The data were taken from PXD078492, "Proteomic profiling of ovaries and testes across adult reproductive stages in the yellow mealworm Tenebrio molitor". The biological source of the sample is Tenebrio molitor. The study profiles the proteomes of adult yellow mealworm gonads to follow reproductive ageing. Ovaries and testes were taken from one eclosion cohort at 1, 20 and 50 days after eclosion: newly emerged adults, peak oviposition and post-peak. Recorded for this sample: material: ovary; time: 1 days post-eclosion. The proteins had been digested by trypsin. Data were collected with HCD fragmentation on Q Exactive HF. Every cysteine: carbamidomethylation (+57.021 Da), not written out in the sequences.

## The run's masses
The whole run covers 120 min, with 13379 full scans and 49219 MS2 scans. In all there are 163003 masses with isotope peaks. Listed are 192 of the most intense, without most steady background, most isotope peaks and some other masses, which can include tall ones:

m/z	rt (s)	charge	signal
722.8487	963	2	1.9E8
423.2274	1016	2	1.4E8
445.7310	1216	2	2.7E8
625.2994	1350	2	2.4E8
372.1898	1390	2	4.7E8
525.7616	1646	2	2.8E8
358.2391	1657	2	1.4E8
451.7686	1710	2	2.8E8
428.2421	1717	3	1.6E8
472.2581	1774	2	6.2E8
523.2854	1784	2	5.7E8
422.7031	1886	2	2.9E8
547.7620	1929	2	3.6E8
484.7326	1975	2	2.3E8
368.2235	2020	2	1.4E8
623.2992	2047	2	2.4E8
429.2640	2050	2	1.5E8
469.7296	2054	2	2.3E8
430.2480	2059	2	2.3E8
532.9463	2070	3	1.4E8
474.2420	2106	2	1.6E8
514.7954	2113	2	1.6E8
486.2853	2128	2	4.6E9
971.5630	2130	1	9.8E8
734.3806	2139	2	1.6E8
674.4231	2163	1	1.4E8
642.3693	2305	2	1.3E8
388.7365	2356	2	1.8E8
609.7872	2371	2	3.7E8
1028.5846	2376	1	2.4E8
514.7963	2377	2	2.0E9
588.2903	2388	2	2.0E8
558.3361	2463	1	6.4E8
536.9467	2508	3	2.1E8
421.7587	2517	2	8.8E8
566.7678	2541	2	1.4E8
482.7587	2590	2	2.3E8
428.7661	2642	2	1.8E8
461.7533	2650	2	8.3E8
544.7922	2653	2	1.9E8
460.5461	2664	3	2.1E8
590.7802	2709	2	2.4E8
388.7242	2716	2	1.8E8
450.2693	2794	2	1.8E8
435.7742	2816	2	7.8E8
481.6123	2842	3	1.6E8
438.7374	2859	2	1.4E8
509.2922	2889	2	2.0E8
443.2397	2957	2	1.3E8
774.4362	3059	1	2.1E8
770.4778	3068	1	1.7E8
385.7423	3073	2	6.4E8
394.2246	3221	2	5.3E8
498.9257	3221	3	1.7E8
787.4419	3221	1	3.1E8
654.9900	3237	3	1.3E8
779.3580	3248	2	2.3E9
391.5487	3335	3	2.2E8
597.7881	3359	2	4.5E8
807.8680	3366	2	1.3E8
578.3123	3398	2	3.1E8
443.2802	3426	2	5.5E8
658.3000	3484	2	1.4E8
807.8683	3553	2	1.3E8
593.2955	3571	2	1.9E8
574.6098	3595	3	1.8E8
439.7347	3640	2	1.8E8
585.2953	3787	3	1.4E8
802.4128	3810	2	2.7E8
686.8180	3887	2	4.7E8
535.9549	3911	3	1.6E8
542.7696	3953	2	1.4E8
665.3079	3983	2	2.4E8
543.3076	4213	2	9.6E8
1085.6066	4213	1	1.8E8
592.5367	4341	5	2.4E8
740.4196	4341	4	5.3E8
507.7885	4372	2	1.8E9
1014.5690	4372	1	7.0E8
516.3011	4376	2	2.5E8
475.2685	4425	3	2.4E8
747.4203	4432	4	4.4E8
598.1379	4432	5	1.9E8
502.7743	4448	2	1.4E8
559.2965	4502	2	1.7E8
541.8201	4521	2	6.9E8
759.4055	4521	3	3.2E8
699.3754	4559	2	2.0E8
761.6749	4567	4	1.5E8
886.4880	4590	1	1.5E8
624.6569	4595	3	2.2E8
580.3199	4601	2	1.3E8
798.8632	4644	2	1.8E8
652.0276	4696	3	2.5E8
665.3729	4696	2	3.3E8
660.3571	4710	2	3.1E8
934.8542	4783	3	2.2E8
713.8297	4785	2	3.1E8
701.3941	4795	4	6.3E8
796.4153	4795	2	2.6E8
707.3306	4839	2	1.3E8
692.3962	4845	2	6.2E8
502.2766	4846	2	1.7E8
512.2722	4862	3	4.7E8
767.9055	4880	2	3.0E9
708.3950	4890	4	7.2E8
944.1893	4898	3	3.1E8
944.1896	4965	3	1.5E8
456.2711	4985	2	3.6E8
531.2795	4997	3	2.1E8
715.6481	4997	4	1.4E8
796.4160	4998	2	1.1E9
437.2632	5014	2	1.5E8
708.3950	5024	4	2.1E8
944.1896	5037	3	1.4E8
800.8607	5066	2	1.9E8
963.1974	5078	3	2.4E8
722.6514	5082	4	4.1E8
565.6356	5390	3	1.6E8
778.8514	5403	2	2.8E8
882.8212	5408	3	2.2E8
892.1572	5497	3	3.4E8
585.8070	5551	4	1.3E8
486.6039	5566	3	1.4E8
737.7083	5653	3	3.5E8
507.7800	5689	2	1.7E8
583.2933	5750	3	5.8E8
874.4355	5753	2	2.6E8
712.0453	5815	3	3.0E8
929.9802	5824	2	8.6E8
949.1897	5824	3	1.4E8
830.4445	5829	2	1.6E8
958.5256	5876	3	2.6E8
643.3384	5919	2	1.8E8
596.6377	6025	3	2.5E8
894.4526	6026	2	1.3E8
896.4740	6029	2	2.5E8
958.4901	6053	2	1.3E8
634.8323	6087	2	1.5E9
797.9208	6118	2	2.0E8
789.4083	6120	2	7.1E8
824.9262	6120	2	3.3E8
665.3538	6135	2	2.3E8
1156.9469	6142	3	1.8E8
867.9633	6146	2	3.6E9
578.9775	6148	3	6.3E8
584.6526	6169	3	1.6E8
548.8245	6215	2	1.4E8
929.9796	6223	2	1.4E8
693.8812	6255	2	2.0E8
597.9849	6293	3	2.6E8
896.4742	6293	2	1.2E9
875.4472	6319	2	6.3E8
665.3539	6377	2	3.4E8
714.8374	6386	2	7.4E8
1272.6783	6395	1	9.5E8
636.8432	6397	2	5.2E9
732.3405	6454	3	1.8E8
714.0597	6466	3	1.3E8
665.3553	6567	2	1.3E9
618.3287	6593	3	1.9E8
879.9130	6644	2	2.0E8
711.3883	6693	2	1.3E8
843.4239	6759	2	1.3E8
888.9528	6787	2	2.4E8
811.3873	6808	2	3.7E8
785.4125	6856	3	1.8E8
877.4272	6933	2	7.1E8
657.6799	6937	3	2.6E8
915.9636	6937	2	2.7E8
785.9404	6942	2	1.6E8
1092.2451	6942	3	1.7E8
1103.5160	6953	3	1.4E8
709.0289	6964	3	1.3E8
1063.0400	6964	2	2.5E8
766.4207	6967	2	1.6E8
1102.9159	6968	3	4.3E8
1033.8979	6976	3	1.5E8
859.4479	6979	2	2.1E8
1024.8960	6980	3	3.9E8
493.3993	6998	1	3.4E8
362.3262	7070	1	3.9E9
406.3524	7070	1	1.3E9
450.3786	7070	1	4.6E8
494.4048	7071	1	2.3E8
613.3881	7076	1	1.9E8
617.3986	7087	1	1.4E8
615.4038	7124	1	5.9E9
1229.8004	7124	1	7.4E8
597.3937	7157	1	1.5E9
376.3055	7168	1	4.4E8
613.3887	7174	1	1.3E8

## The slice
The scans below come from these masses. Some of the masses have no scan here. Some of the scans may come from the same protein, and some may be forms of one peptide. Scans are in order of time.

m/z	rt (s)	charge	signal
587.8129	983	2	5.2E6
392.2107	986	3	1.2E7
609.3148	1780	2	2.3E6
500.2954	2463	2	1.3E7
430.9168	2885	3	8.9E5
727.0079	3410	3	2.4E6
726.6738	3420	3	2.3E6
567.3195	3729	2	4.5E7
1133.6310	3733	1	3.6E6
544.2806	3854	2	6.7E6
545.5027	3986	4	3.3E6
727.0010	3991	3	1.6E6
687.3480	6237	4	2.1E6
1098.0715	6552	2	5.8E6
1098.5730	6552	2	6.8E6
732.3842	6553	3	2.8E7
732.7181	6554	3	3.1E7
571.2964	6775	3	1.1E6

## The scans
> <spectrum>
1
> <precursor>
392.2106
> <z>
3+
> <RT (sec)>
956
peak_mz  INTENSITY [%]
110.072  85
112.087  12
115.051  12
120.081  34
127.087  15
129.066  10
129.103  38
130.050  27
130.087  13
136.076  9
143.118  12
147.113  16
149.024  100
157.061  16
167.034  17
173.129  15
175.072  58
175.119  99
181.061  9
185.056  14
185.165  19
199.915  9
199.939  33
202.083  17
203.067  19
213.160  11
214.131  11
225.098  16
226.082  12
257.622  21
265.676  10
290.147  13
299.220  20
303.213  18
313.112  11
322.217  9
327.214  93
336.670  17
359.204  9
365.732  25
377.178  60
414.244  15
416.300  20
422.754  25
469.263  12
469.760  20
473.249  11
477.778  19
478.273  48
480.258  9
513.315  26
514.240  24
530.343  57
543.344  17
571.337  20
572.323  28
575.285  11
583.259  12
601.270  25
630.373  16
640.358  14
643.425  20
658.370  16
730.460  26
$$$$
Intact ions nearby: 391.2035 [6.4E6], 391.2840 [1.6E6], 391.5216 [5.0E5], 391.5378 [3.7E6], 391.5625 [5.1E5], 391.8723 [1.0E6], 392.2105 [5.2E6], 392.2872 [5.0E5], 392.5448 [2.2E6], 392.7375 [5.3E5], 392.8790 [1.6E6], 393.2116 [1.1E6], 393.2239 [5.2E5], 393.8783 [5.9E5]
Proposed peptide: DSQNSLNLKR (0.99)
From: Apolipophorin (GEV33_014302, A0A8J6LD42)
Annotation: imm(R-NH3) = 112.087 | a2 = 175.072 | y1 = 175.119 | b2-H2O = 185.056 | b2 = 203.067 | y4 2+ = 265.676 | y2 = 303.213 | b3-H2O = 313.112 | y5 2+ = 322.217 | y6 2+ = 365.732 | y7-NH3 2+ = 414.244 | y3 = 416.300 | y7 2+ = 422.754 | y8-H2O 2+ = 477.778 | y8-NH3 2+ = 478.273 | y4-NH3 = 513.315 | y4 = 530.343 | y5 = 643.425 | y6 = 730.460

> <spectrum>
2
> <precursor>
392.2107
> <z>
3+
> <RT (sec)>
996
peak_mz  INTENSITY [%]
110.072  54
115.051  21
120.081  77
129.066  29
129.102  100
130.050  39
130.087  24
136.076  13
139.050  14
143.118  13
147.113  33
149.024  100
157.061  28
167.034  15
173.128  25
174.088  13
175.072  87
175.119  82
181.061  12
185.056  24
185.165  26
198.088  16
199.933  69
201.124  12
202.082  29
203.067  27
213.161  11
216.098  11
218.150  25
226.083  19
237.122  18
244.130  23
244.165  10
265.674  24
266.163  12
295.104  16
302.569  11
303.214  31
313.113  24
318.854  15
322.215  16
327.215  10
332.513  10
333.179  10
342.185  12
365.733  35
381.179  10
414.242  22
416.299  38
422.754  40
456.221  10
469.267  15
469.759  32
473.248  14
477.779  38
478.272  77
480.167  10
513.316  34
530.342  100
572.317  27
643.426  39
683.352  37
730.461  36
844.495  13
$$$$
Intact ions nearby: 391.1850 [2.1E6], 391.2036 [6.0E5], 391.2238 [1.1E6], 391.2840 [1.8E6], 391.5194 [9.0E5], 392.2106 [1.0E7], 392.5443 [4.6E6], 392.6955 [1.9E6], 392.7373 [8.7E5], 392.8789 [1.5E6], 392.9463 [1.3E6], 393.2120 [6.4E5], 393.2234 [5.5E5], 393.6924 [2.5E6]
The same precursor as scan 1. The peaks in common include that scan's y3, y4, y4 2+, y5, y5 2+, y6, y6 2+ and y7 2+.
Proposed peptide: DSQNSLNLKR (0.99)
From: Apolipophorin (GEV33_014302, A0A8J6LD42)
Annotation: internal SL-CO = 173.128 | internal NS-CO = 174.088 | a2 = 175.072 | y1 = 175.119 | b2-H2O = 185.056 | internal SQ-H2O = 198.088 | internal SL = 201.124 | internal NS = 202.082 | b2 = 203.067 | internal SQ = 216.098 | y4 2+ = 265.674 | y2 = 303.214 | b3-H2O = 313.113 | y5 2+ = 322.215 | y6 2+ = 365.733 | y7-NH3 2+ = 414.242 | y3 = 416.299 | y7 2+ = 422.754 | y8-H2O 2+ = 477.779 | y8-NH3 2+ = 478.272 | y4-NH3 = 513.316 | y4 = 530.342 | y5 = 643.426 | y6 = 730.461 | y7 = 844.495

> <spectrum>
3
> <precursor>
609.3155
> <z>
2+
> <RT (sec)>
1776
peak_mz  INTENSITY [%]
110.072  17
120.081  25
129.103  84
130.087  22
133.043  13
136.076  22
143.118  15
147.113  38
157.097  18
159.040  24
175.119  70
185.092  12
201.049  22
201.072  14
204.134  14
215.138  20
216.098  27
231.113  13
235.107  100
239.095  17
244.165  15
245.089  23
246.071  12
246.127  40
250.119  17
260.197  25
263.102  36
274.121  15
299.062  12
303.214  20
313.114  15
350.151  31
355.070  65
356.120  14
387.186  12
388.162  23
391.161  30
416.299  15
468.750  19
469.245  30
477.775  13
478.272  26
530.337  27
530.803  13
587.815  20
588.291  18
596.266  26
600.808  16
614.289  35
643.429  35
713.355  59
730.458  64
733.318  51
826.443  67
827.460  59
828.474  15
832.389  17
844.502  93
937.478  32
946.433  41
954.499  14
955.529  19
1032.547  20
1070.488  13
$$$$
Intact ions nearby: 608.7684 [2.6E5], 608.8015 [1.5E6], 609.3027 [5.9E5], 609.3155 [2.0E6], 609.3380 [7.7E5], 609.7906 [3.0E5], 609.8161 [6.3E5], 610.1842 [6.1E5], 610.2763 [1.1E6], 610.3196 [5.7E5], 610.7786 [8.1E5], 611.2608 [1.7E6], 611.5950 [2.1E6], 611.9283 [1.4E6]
Against scan 2, the neutral mass is about 43.01 Da heavier. The peaks in common include scan 2's y1, y2, y3, y4, y5, y6 and y7. Shifted by that mass: scan 2's b2 to 246.071.
Proposed peptide: [+43.0058]-DSQNSLNLKR (0.85)
From: Apolipophorin (GEV33_014302, A0A8J6LD42)
Annotation: b1 = 159.040 | y1 = 175.119 | b2 = 246.071 | y2 = 303.214 | b3-H2O = 356.120 | y3 = 416.299 | y8-H2O 2+ = 477.775 | y8-NH3 2+ = 478.272 | y4 = 530.337 | prec-NH3 2+ = 600.808 | y5 = 643.429 | y6 = 730.458 | y7 = 844.502 | y8-NH3 = 955.529

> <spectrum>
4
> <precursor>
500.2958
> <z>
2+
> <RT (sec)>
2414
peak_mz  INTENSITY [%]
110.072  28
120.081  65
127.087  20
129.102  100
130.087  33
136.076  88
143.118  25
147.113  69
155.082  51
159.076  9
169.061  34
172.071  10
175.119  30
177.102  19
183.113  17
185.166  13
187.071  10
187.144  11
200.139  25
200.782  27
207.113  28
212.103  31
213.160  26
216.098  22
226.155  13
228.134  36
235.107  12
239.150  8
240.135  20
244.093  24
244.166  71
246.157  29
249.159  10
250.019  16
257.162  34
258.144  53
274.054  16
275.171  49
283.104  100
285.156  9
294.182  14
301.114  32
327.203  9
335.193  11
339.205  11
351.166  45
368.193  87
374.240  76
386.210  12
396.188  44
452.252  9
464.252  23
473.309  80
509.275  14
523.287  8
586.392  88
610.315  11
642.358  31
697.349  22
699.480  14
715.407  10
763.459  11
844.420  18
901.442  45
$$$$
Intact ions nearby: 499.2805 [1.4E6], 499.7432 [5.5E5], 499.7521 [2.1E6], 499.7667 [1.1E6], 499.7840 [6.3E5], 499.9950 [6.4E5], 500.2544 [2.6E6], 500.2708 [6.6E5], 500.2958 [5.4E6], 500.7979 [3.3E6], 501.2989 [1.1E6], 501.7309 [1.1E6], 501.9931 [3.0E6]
Proposed peptide: EGNILVVQK (0.99)
From: Apolipophorin (GEV33_014302, A0A8J6LD42)
Annotation: y1-H2O = 129.102 | y1-NH3 = 130.087 | y1 = 147.113 | a2 = 159.076 | b2-H2O = 169.061 | b2 = 187.071 | y2-H2O = 257.162 | y2-NH3 = 258.144 | y2 = 275.171 | b3-H2O = 283.104 | internal GNI = 285.156 | b3 = 301.114 | internal VVQ = 327.203 | y3 = 374.240 | b4-H2O = 396.188 | y4 = 473.309 | b5-H2O = 509.275 | y5 = 586.392 | y6 = 699.480

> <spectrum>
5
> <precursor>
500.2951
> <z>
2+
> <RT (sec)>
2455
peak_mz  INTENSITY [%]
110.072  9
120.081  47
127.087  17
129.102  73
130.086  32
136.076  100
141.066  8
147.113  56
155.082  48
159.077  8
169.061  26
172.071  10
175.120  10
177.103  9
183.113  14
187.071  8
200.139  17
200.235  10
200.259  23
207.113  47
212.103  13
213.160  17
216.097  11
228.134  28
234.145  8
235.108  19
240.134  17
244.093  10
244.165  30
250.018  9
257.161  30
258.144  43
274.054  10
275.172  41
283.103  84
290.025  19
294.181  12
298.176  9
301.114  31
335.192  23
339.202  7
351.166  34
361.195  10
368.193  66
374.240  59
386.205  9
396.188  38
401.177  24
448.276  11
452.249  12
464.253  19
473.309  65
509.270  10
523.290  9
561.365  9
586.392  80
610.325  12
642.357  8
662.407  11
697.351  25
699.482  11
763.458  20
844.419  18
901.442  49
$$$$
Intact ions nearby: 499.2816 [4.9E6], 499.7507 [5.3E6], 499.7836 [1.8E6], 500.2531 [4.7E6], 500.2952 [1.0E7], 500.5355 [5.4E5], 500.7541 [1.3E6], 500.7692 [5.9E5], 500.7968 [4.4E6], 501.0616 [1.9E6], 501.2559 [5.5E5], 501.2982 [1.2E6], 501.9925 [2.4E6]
The same precursor as scan 4. The peaks in common include that scan's b2, b3, y1, y2, y3, y4, y5 and y6.
Proposed peptide: EGNILVVQK (0.99)
From: Apolipophorin (GEV33_014302, A0A8J6LD42)
Annotation: y1-H2O = 129.102 | y1-NH3 = 130.086 | y1 = 147.113 | a2 = 159.077 | b2-H2O = 169.061 | b2 = 187.071 | y2-H2O = 257.161 | y2-NH3 = 258.144 | y2 = 275.172 | b3-H2O = 283.103 | b3 = 301.114 | y3 = 374.240 | b4-H2O = 396.188 | y4 = 473.309 | b5-H2O = 509.270 | y5 = 586.392 | y6 = 699.482

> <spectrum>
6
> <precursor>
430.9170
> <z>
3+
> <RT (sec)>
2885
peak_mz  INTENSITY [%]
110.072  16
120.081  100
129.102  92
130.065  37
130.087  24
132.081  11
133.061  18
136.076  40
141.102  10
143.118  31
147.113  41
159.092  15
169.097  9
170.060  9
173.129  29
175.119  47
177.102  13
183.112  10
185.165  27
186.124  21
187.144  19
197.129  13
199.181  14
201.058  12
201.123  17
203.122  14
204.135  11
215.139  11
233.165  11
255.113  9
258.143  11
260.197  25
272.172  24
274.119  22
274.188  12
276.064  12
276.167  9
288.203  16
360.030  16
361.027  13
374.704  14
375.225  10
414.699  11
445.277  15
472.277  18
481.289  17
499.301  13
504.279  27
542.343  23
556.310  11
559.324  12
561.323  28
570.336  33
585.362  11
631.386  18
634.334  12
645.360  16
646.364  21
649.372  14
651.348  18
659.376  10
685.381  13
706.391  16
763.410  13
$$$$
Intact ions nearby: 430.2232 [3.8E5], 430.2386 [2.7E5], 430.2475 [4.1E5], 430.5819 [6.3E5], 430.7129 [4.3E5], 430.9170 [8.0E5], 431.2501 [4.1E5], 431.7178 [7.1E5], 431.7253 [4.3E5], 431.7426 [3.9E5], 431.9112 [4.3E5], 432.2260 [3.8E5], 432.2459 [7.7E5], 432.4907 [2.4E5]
Proposed peptide: RAIASAFQANLK via the M+1 peak (0.90)
From: Apolipophorin (GEV33_014302, A0A8J6LD42)
Annotation: imm(F) = 120.081 | y1-H2O = 129.102 | y1-NH3 = 130.087 | y1 = 147.113 | y2 = 260.197 | y4 = 445.277 | b5-H2O = 481.289 | b5 = 499.301 | a6 = 542.343 | y5-NH3 = 556.310 | b6 = 570.336

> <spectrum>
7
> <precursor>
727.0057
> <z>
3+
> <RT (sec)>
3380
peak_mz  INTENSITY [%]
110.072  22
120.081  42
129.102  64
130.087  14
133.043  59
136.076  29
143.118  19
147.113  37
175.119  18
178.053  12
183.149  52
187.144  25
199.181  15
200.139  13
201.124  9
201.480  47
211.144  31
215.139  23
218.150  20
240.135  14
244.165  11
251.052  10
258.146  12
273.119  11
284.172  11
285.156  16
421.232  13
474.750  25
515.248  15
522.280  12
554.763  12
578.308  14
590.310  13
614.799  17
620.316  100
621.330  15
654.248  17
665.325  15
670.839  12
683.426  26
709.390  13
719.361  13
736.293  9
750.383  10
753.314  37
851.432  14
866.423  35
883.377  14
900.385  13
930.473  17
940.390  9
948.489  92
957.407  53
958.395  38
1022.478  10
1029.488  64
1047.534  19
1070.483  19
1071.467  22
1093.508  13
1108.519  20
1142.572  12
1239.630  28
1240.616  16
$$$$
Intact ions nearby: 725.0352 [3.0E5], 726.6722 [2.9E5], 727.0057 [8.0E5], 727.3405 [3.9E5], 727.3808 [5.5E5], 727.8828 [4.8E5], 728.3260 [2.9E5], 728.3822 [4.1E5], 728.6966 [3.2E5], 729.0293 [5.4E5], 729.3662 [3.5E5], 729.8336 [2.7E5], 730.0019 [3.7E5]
Proposed peptide: NGHETDVFGLCPTEVTHHK via the M+1 peak (0.99)
From: Apolipophorin (GEV33_014302, A0A8J6LD42)
Annotation: imm(H) = 110.072 | imm(F) = 120.081 | y1-H2O = 129.102 | y1-NH3 = 130.087 | imm(C(cam)) = 133.043 | y1 = 147.113 | y2 = 284.172 | y3 = 421.232 | y8 2+ = 474.750 | y4 = 522.280 | y9 2+ = 554.763 | b6 = 654.248 | internal PTEVTH = 665.325 | b7-NH3 = 736.293 | y6 = 750.383 | b7 = 753.314 | y7 = 851.432 | b8 = 900.385 | y8-H2O = 930.473 | b9-NH3 = 940.390 | y8 = 948.489 | b9 = 957.407 | b10 = 1070.483 | y9 = 1108.519

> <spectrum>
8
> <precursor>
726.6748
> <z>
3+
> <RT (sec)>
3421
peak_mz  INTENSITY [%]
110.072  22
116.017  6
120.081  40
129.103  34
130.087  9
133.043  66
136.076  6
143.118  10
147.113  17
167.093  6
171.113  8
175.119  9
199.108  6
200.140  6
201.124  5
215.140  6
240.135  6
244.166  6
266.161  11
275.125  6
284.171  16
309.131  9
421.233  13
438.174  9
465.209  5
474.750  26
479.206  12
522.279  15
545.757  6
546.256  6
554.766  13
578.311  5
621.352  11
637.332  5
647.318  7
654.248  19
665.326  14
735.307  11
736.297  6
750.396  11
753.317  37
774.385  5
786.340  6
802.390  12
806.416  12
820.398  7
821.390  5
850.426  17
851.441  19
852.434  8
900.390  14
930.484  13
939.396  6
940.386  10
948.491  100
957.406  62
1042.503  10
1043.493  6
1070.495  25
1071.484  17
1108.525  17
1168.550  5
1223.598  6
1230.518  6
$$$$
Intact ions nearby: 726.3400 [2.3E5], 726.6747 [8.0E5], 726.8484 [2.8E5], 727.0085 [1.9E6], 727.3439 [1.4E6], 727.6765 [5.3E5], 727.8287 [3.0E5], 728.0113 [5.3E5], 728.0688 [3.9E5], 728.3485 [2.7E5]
Proposed peptide: NGHETDVFGLCPTEVTHHK (0.99)
From: Apolipophorin (GEV33_014302, A0A8J6LD42)
Annotation: imm(H) = 110.072 | imm(F) = 120.081 | y1-H2O = 129.103 | y1-NH3 = 130.087 | imm(C(cam)) = 133.043 | internal GL-CO = 143.118 | y1 = 147.113 | internal GL = 171.113 | internal PT = 199.108 | internal VT = 201.124 | y2-H2O = 266.161 | internal HH = 275.125 | y2 = 284.171 | b3 = 309.131 | y3 = 421.233 | b4 = 438.174 | y8 2+ = 474.750 | b9 2+ = 479.206 | y4 = 522.279 | y9-H2O 2+ = 545.757 | y9-NH3 2+ = 546.256 | y9 2+ = 554.766 | y5 = 621.352 | b6 = 654.248 | internal PTEVTH = 665.326 | b7-H2O = 735.307 | b7-NH3 = 736.297 | y6 = 750.396 | b7 = 753.317 | y14 2+ = 820.398 | y7 = 851.441 | b8 = 900.390 | y8-H2O = 930.484 | b9-H2O = 939.396 | b9-NH3 = 940.386 | y8 = 948.491 | b9 = 957.406 | a10 = 1042.503 | b10 = 1070.495 | y9 = 1108.525 | b11 = 1230.518

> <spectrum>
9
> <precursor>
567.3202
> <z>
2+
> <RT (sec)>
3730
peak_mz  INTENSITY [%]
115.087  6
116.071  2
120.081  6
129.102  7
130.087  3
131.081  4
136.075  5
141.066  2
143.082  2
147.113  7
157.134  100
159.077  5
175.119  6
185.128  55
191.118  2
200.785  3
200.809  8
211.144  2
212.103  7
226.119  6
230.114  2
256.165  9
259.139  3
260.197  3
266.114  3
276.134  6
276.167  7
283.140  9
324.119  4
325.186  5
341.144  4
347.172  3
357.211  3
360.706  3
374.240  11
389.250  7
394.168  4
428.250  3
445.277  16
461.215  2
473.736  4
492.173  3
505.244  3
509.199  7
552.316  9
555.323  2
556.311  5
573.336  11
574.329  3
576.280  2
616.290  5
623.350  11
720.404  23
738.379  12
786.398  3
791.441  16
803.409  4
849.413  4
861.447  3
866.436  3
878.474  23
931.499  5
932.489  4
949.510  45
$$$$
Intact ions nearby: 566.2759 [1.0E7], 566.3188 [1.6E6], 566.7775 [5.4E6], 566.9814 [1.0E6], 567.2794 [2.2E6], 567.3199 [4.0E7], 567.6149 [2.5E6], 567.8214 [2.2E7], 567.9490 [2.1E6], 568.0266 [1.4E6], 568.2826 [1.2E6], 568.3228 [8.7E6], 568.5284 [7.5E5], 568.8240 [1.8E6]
Proposed peptide: AIASAFQANLK (0.99)
From: Apolipophorin (GEV33_014302, A0A8J6LD42)
Annotation: imm(F) = 120.081 | y1-H2O = 129.102 | y1-NH3 = 130.087 | internal AS-CO = 131.081 | internal AS-H2O = 141.066 | y1 = 147.113 | a2 = 157.134 | internal AS = 159.077 | b2 = 185.128 | internal ASA-H2O = 212.103 | internal ASA = 230.114 | b3 = 256.165 | y2 = 260.197 | internal FQ = 276.134 | b4-H2O = 325.186 | internal AFQ = 347.172 | y3-NH3 = 357.211 | y6 2+ = 360.706 | y3 = 374.240 | y4-NH3 = 428.250 | y4 = 445.277 | internal FQAN = 461.215 | y5-NH3 = 556.311 | y5 = 573.336 | y6 = 720.404 | y7 = 791.441 | y8-NH3 = 861.447 | y8 = 878.474 | y9-H2O = 931.499 | y9-NH3 = 932.489 | y9 = 949.510

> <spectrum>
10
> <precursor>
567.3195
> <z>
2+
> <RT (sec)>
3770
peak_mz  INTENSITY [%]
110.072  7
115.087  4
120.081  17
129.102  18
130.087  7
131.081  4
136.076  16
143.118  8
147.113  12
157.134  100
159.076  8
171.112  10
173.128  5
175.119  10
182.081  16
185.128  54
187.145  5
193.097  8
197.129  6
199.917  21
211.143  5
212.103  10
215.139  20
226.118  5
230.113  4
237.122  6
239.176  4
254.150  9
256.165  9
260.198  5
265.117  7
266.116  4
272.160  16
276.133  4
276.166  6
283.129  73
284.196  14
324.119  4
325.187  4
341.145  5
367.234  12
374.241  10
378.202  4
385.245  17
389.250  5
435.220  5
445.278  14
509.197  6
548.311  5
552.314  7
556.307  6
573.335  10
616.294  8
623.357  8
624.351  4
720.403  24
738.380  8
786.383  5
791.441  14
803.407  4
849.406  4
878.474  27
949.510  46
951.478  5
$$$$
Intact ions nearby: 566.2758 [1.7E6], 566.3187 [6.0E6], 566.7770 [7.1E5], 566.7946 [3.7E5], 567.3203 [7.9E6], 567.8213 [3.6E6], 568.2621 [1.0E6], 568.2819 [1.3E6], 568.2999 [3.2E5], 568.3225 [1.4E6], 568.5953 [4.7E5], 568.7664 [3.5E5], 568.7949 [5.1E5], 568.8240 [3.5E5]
Same precursor as scan 9. Recurring here: scan 9's y2, y3, y4, y5, y6, y7, y8 and y9.
Proposed peptide: AIASAFQANLK (0.99)
From: Apolipophorin (GEV33_014302, A0A8J6LD42)
Annotation: imm(F) = 120.081 | y1-H2O = 129.102 | y1-NH3 = 130.087 | internal AS-CO = 131.081 | y1 = 147.113 | a2 = 157.134 | internal AS = 159.076 | b2 = 185.128 | internal ASA-H2O = 212.103 | internal ASA = 230.113 | internal IAS-H2O = 254.150 | b3 = 256.165 | y2 = 260.198 | internal IAS = 272.160 | internal FQ = 276.133 | b4-H2O = 325.187 | y3 = 374.241 | y4 = 445.278 | y5-NH3 = 556.307 | y5 = 573.335 | y6 = 720.403 | y7 = 791.441 | y8 = 878.474 | y9 = 949.510

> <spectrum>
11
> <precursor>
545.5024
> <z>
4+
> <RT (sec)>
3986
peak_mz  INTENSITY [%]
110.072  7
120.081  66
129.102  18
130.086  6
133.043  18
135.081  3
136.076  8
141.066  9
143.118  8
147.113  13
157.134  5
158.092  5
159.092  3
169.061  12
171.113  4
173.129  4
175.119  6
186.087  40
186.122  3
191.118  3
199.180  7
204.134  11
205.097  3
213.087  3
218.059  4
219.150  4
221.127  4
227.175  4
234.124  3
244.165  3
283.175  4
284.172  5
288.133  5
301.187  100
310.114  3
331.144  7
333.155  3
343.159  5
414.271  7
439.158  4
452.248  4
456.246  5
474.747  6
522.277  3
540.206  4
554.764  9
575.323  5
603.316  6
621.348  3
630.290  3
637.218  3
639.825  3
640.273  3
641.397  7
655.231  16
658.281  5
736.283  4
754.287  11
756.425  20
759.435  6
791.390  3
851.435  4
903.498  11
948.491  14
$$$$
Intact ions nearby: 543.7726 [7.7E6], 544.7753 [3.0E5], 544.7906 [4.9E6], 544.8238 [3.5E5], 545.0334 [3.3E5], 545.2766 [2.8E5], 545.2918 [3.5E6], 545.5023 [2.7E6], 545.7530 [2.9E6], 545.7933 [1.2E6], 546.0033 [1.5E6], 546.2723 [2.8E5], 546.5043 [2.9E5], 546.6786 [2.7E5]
Relative to scan 8, the neutral mass is about 0.98 Da heavier. Recurring here: that scan's y1, y2, y4, y5, y7, y8, y8 2+ and y9 2+. Shifted by that mass: scan 8's b3 to 310.114, b4 to 439.158, b6 to 655.231.
Proposed peptide: N[+0.9840]GHETDVFGLCPTEVTHHK (0.95)
From: Apolipophorin (GEV33_014302, A0A8J6LD42)
Annotation: imm(H) = 110.072 | imm(F) = 120.081 | y1-H2O = 129.102 | y1-NH3 = 130.086 | imm(C(cam)) = 133.043 | y1 = 147.113 | y2 = 284.172 | b3 = 310.114 | internal GLC = 331.144 | b4 = 439.158 | y8 2+ = 474.747 | y4 = 522.277 | b5 = 540.206 | y9 2+ = 554.764 | y5 = 621.348 | b6-H2O = 637.218 | y11 2+ = 639.825 | b6 = 655.231 | b7-H2O = 736.283 | y7 = 851.435 | y8 = 948.491

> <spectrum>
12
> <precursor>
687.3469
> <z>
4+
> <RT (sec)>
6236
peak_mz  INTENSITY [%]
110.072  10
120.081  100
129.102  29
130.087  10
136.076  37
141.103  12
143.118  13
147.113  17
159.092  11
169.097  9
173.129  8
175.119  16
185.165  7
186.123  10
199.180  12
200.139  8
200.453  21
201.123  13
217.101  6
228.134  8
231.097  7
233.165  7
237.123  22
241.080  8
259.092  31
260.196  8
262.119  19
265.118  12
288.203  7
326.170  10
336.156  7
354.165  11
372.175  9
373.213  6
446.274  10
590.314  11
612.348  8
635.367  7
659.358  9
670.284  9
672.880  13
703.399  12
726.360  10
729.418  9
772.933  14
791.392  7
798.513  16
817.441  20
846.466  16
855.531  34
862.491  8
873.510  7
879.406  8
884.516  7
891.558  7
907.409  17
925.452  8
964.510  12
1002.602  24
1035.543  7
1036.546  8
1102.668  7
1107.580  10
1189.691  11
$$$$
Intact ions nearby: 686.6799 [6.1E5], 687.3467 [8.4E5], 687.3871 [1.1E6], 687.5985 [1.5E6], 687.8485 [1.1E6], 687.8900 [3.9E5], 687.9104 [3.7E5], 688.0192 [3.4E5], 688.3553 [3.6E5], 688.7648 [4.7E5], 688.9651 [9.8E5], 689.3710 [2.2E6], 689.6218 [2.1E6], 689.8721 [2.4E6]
Proposed peptide: CAYRENIKQDFLATAFNLNSEIK via the M+1 peak (0.90)
From: Apolipophorin (GEV33_014302, A0A8J6LD42)
Annotation: imm(F) = 120.081 | y1-H2O = 129.102 | y1-NH3 = 130.087 | imm(Y) = 136.076 | y1 = 147.113 | y2 = 260.196 | y5 = 590.314 | y6 = 703.399 | y7 = 817.441 | b7 = 907.409 | y8 = 964.510 | y9 = 1035.543 | y9 M+1 = 1036.546

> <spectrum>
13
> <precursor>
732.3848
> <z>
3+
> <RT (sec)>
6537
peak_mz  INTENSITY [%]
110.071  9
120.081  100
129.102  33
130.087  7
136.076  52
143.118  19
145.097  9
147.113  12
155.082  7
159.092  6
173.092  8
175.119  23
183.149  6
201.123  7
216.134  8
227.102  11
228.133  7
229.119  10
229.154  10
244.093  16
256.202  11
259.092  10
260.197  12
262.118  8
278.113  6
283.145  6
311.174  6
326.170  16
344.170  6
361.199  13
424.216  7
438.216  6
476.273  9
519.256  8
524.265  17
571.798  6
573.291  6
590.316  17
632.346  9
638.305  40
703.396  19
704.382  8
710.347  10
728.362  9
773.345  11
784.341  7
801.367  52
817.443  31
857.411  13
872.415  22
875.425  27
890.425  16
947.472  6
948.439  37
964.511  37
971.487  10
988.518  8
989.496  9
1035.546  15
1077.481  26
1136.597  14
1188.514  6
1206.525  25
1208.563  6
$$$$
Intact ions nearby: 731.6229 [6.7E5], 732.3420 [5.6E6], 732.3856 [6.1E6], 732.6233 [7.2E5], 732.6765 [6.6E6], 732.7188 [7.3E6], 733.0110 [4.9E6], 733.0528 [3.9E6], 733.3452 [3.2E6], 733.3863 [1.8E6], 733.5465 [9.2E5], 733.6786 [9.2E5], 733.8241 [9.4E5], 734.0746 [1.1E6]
Proposed peptide: ENIKQDFLATAFNLNSEIK (0.99)
From: Apolipophorin (GEV33_014302, A0A8J6LD42)
Annotation: imm(F) = 120.081 | y1-H2O = 129.102 | y1-NH3 = 130.087 | y1 = 147.113 | b2 = 244.093 | y2 = 260.197 | b7 2+ = 438.216 | y4 = 476.273 | internal KQDF = 519.256 | b10-H2O 2+ = 571.798 | y5-NH3 = 573.291 | y5 = 590.316 | y6 = 703.396 | b6-H2O = 710.347 | b6 = 728.362 | y7 = 817.443 | b7-H2O = 857.411 | b7 = 875.425 | y8-NH3 = 947.472 | y8 = 964.511 | b8-NH3 = 971.487 | b8 = 988.518 | y9 = 1035.546 | y10 = 1136.597
Looks chimeric with: EGYSKPEVVEEFYNYWR (3+, m/z 732.34): y1 = 175.119 | y2 = 361.199 | y3 = 524.265 | y4 = 638.305 | y5 = 801.367 | b8 = 890.425 | y6 = 948.439 | b9 = 989.496 | y7 = 1077.481 | y8 = 1206.525

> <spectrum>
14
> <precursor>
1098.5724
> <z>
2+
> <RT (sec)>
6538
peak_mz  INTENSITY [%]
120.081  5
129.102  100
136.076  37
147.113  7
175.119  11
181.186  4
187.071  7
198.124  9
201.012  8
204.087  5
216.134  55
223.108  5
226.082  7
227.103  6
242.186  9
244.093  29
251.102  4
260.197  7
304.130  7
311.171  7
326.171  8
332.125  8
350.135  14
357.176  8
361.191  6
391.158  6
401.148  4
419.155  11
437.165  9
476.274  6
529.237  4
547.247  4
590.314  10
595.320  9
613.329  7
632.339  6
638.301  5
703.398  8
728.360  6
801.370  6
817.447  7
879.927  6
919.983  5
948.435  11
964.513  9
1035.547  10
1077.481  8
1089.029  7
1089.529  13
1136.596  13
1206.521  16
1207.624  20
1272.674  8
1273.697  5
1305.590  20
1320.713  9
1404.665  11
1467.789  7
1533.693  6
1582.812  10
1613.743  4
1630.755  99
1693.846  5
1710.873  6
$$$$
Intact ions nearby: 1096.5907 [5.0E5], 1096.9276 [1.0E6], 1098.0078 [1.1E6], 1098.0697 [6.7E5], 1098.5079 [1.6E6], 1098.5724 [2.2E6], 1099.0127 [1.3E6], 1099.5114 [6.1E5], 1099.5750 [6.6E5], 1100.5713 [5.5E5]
Proposed peptide: ENIKQDFLATAFNLNSEIK via the M+1 peak (0.99)
From: Apolipophorin (GEV33_014302, A0A8J6LD42)
Annotation: imm(F) = 120.081 | y1-H2O = 129.102 | y1 = 147.113 | b2-H2O = 226.082 | y2-H2O = 242.186 | b2 = 244.093 | y2 = 260.197 | b3 = 357.176 | internal QDF = 391.158 | y4 = 476.274 | y5 = 590.314 | b5-H2O = 595.320 | b5 = 613.329 | y6 = 703.398 | b6 = 728.360 | y7 = 817.447 | y16 2+ = 919.983 | y8 = 964.513 | y9 = 1035.547 | y10 = 1136.596 | y11 = 1207.624 | y12 = 1320.713 | y13 = 1467.789 | y14 = 1582.812 | y15-NH3 = 1693.846 | y15 = 1710.873

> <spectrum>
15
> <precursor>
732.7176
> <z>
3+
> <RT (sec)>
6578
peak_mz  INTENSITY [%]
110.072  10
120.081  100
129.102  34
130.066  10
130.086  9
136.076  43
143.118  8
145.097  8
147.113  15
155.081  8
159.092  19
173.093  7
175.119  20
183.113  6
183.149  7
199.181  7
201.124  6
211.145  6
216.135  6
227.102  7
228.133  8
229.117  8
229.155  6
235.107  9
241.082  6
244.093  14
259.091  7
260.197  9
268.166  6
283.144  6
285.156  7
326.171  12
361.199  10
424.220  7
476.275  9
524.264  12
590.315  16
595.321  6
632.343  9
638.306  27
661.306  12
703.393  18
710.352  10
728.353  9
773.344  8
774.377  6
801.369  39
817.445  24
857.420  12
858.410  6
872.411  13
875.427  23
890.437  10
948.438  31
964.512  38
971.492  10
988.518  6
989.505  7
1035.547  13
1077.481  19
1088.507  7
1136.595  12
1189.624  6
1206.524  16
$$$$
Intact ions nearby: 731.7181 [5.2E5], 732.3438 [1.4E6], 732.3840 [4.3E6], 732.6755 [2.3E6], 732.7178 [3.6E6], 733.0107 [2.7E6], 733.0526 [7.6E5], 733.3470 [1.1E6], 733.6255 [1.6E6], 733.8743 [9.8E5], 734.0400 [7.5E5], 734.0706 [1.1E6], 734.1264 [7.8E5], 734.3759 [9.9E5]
Proposed peptide: ENIKQDFLATAFNLNSEIK via the M+1 peak (0.99)
From: Apolipophorin (GEV33_014302, A0A8J6LD42)
Annotation: imm(F) = 120.081 | y1-H2O = 129.102 | y1-NH3 = 130.086 | internal AT-CO = 145.097 | y1 = 147.113 | internal AT-H2O = 155.081 | internal AT = 173.093 | internal NI = 228.133 | b2 = 244.093 | y2 = 260.197 | y4 = 476.275 | y5 = 590.315 | b5-H2O = 595.321 | y6 = 703.393 | b6-H2O = 710.352 | b6 = 728.353 | y7 = 817.445 | b7-H2O = 857.420 | b7 = 875.427 | y8 = 964.512 | b8-NH3 = 971.492 | b8 = 988.518 | y9 = 1035.547 | y10 = 1136.595 | y11-H2O = 1189.624

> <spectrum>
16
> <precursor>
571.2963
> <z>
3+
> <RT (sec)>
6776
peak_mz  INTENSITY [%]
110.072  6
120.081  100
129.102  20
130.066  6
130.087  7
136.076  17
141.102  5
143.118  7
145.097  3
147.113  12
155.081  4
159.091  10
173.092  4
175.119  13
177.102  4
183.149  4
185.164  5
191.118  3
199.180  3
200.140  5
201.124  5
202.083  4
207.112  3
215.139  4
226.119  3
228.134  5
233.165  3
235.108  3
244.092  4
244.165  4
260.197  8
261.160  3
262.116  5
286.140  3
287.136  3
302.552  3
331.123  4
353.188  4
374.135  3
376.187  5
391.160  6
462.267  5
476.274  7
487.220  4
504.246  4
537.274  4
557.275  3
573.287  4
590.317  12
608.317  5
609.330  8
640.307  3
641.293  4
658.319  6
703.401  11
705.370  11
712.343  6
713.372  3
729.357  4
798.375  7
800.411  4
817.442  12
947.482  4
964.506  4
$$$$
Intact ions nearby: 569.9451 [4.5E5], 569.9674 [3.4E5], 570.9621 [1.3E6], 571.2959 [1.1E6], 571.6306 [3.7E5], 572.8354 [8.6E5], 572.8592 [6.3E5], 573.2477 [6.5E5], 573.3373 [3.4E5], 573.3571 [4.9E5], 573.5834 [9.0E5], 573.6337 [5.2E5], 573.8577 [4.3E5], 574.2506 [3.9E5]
Proposed peptide: QDFLATAFNLNSEIK via the M+1 peak (0.99)
From: Apolipophorin (GEV33_014302, A0A8J6LD42)
Annotation: imm(F) = 120.081 | y1-H2O = 129.102 | y1-NH3 = 130.087 | internal AT-CO = 145.097 | y1 = 147.113 | internal AT-H2O = 155.081 | internal AT = 173.092 | internal NL-CO = 200.140 | internal NS = 202.083 | internal NL = 228.134 | internal FL-CO = 233.165 | b2 = 244.092 | y2 = 260.197 | internal FL = 261.160 | internal NSE = 331.123 | b3-NH3 = 374.135 | internal DFL = 376.187 | b3 = 391.160 | y4 = 476.274 | b4-NH3 = 487.220 | b4 = 504.246 | b5-H2O = 557.275 | y5-NH3 = 573.287 | y5 = 590.317 | b6-H2O = 658.319 | y6 = 703.401 | b7-H2O = 729.357 | y7-NH3 = 800.411 | y7 = 817.442 | y8-NH3 = 947.482 | y8 = 964.506

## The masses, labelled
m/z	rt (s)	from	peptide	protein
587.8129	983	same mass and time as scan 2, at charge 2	DSQNSLNLKR	Apolipophorin (A0A8J6LD42)
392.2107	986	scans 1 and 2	DSQNSLNLKR	Apolipophorin (A0A8J6LD42)
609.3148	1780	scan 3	[+43.0058]-DSQNSLNLKR	Apolipophorin (A0A8J6LD42)
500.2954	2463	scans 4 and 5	EGNILVVQK	Apolipophorin (A0A8J6LD42)
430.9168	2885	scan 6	RAIASAFQANLK via the M+1 peak	Apolipophorin (A0A8J6LD42)
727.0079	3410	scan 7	NGHETDVFGLCPTEVTHHK via the M+1 peak	Apolipophorin (A0A8J6LD42)
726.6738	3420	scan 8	NGHETDVFGLCPTEVTHHK	Apolipophorin (A0A8J6LD42)
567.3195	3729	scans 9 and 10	AIASAFQANLK	Apolipophorin (A0A8J6LD42)
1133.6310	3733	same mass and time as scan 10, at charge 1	AIASAFQANLK	Apolipophorin (A0A8J6LD42)
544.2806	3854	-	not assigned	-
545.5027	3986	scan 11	N[+0.9840]GHETDVFGLCPTEVTHHK	Apolipophorin (A0A8J6LD42)
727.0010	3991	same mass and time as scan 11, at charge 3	N[+0.9840]GHETDVFGLCPTEVTHHK	Apolipophorin (A0A8J6LD42)
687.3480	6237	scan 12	CAYRENIKQDFLATAFNLNSEIK via the M+1 peak	Apolipophorin (A0A8J6LD42)
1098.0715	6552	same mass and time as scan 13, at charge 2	ENIKQDFLATAFNLNSEIK	Apolipophorin (A0A8J6LD42)
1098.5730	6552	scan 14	ENIKQDFLATAFNLNSEIK via the M+1 peak	Apolipophorin (A0A8J6LD42)
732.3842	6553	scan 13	ENIKQDFLATAFNLNSEIK	Apolipophorin (A0A8J6LD42)
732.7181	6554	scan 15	ENIKQDFLATAFNLNSEIK via the M+1 peak	Apolipophorin (A0A8J6LD42)
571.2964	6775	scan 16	QDFLATAFNLNSEIK via the M+1 peak	Apolipophorin (A0A8J6LD42)

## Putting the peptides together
- Scans 1, 2, 3, 4, 5, 6, 7, 8, 9, 10, 11, 12, 13, 14, 15 and 16: 8 peptides of Apolipophorin (GEV33_014302, A0A8J6LD42). These scans cover residues 131-179 and 186-208 of its 3355 residues.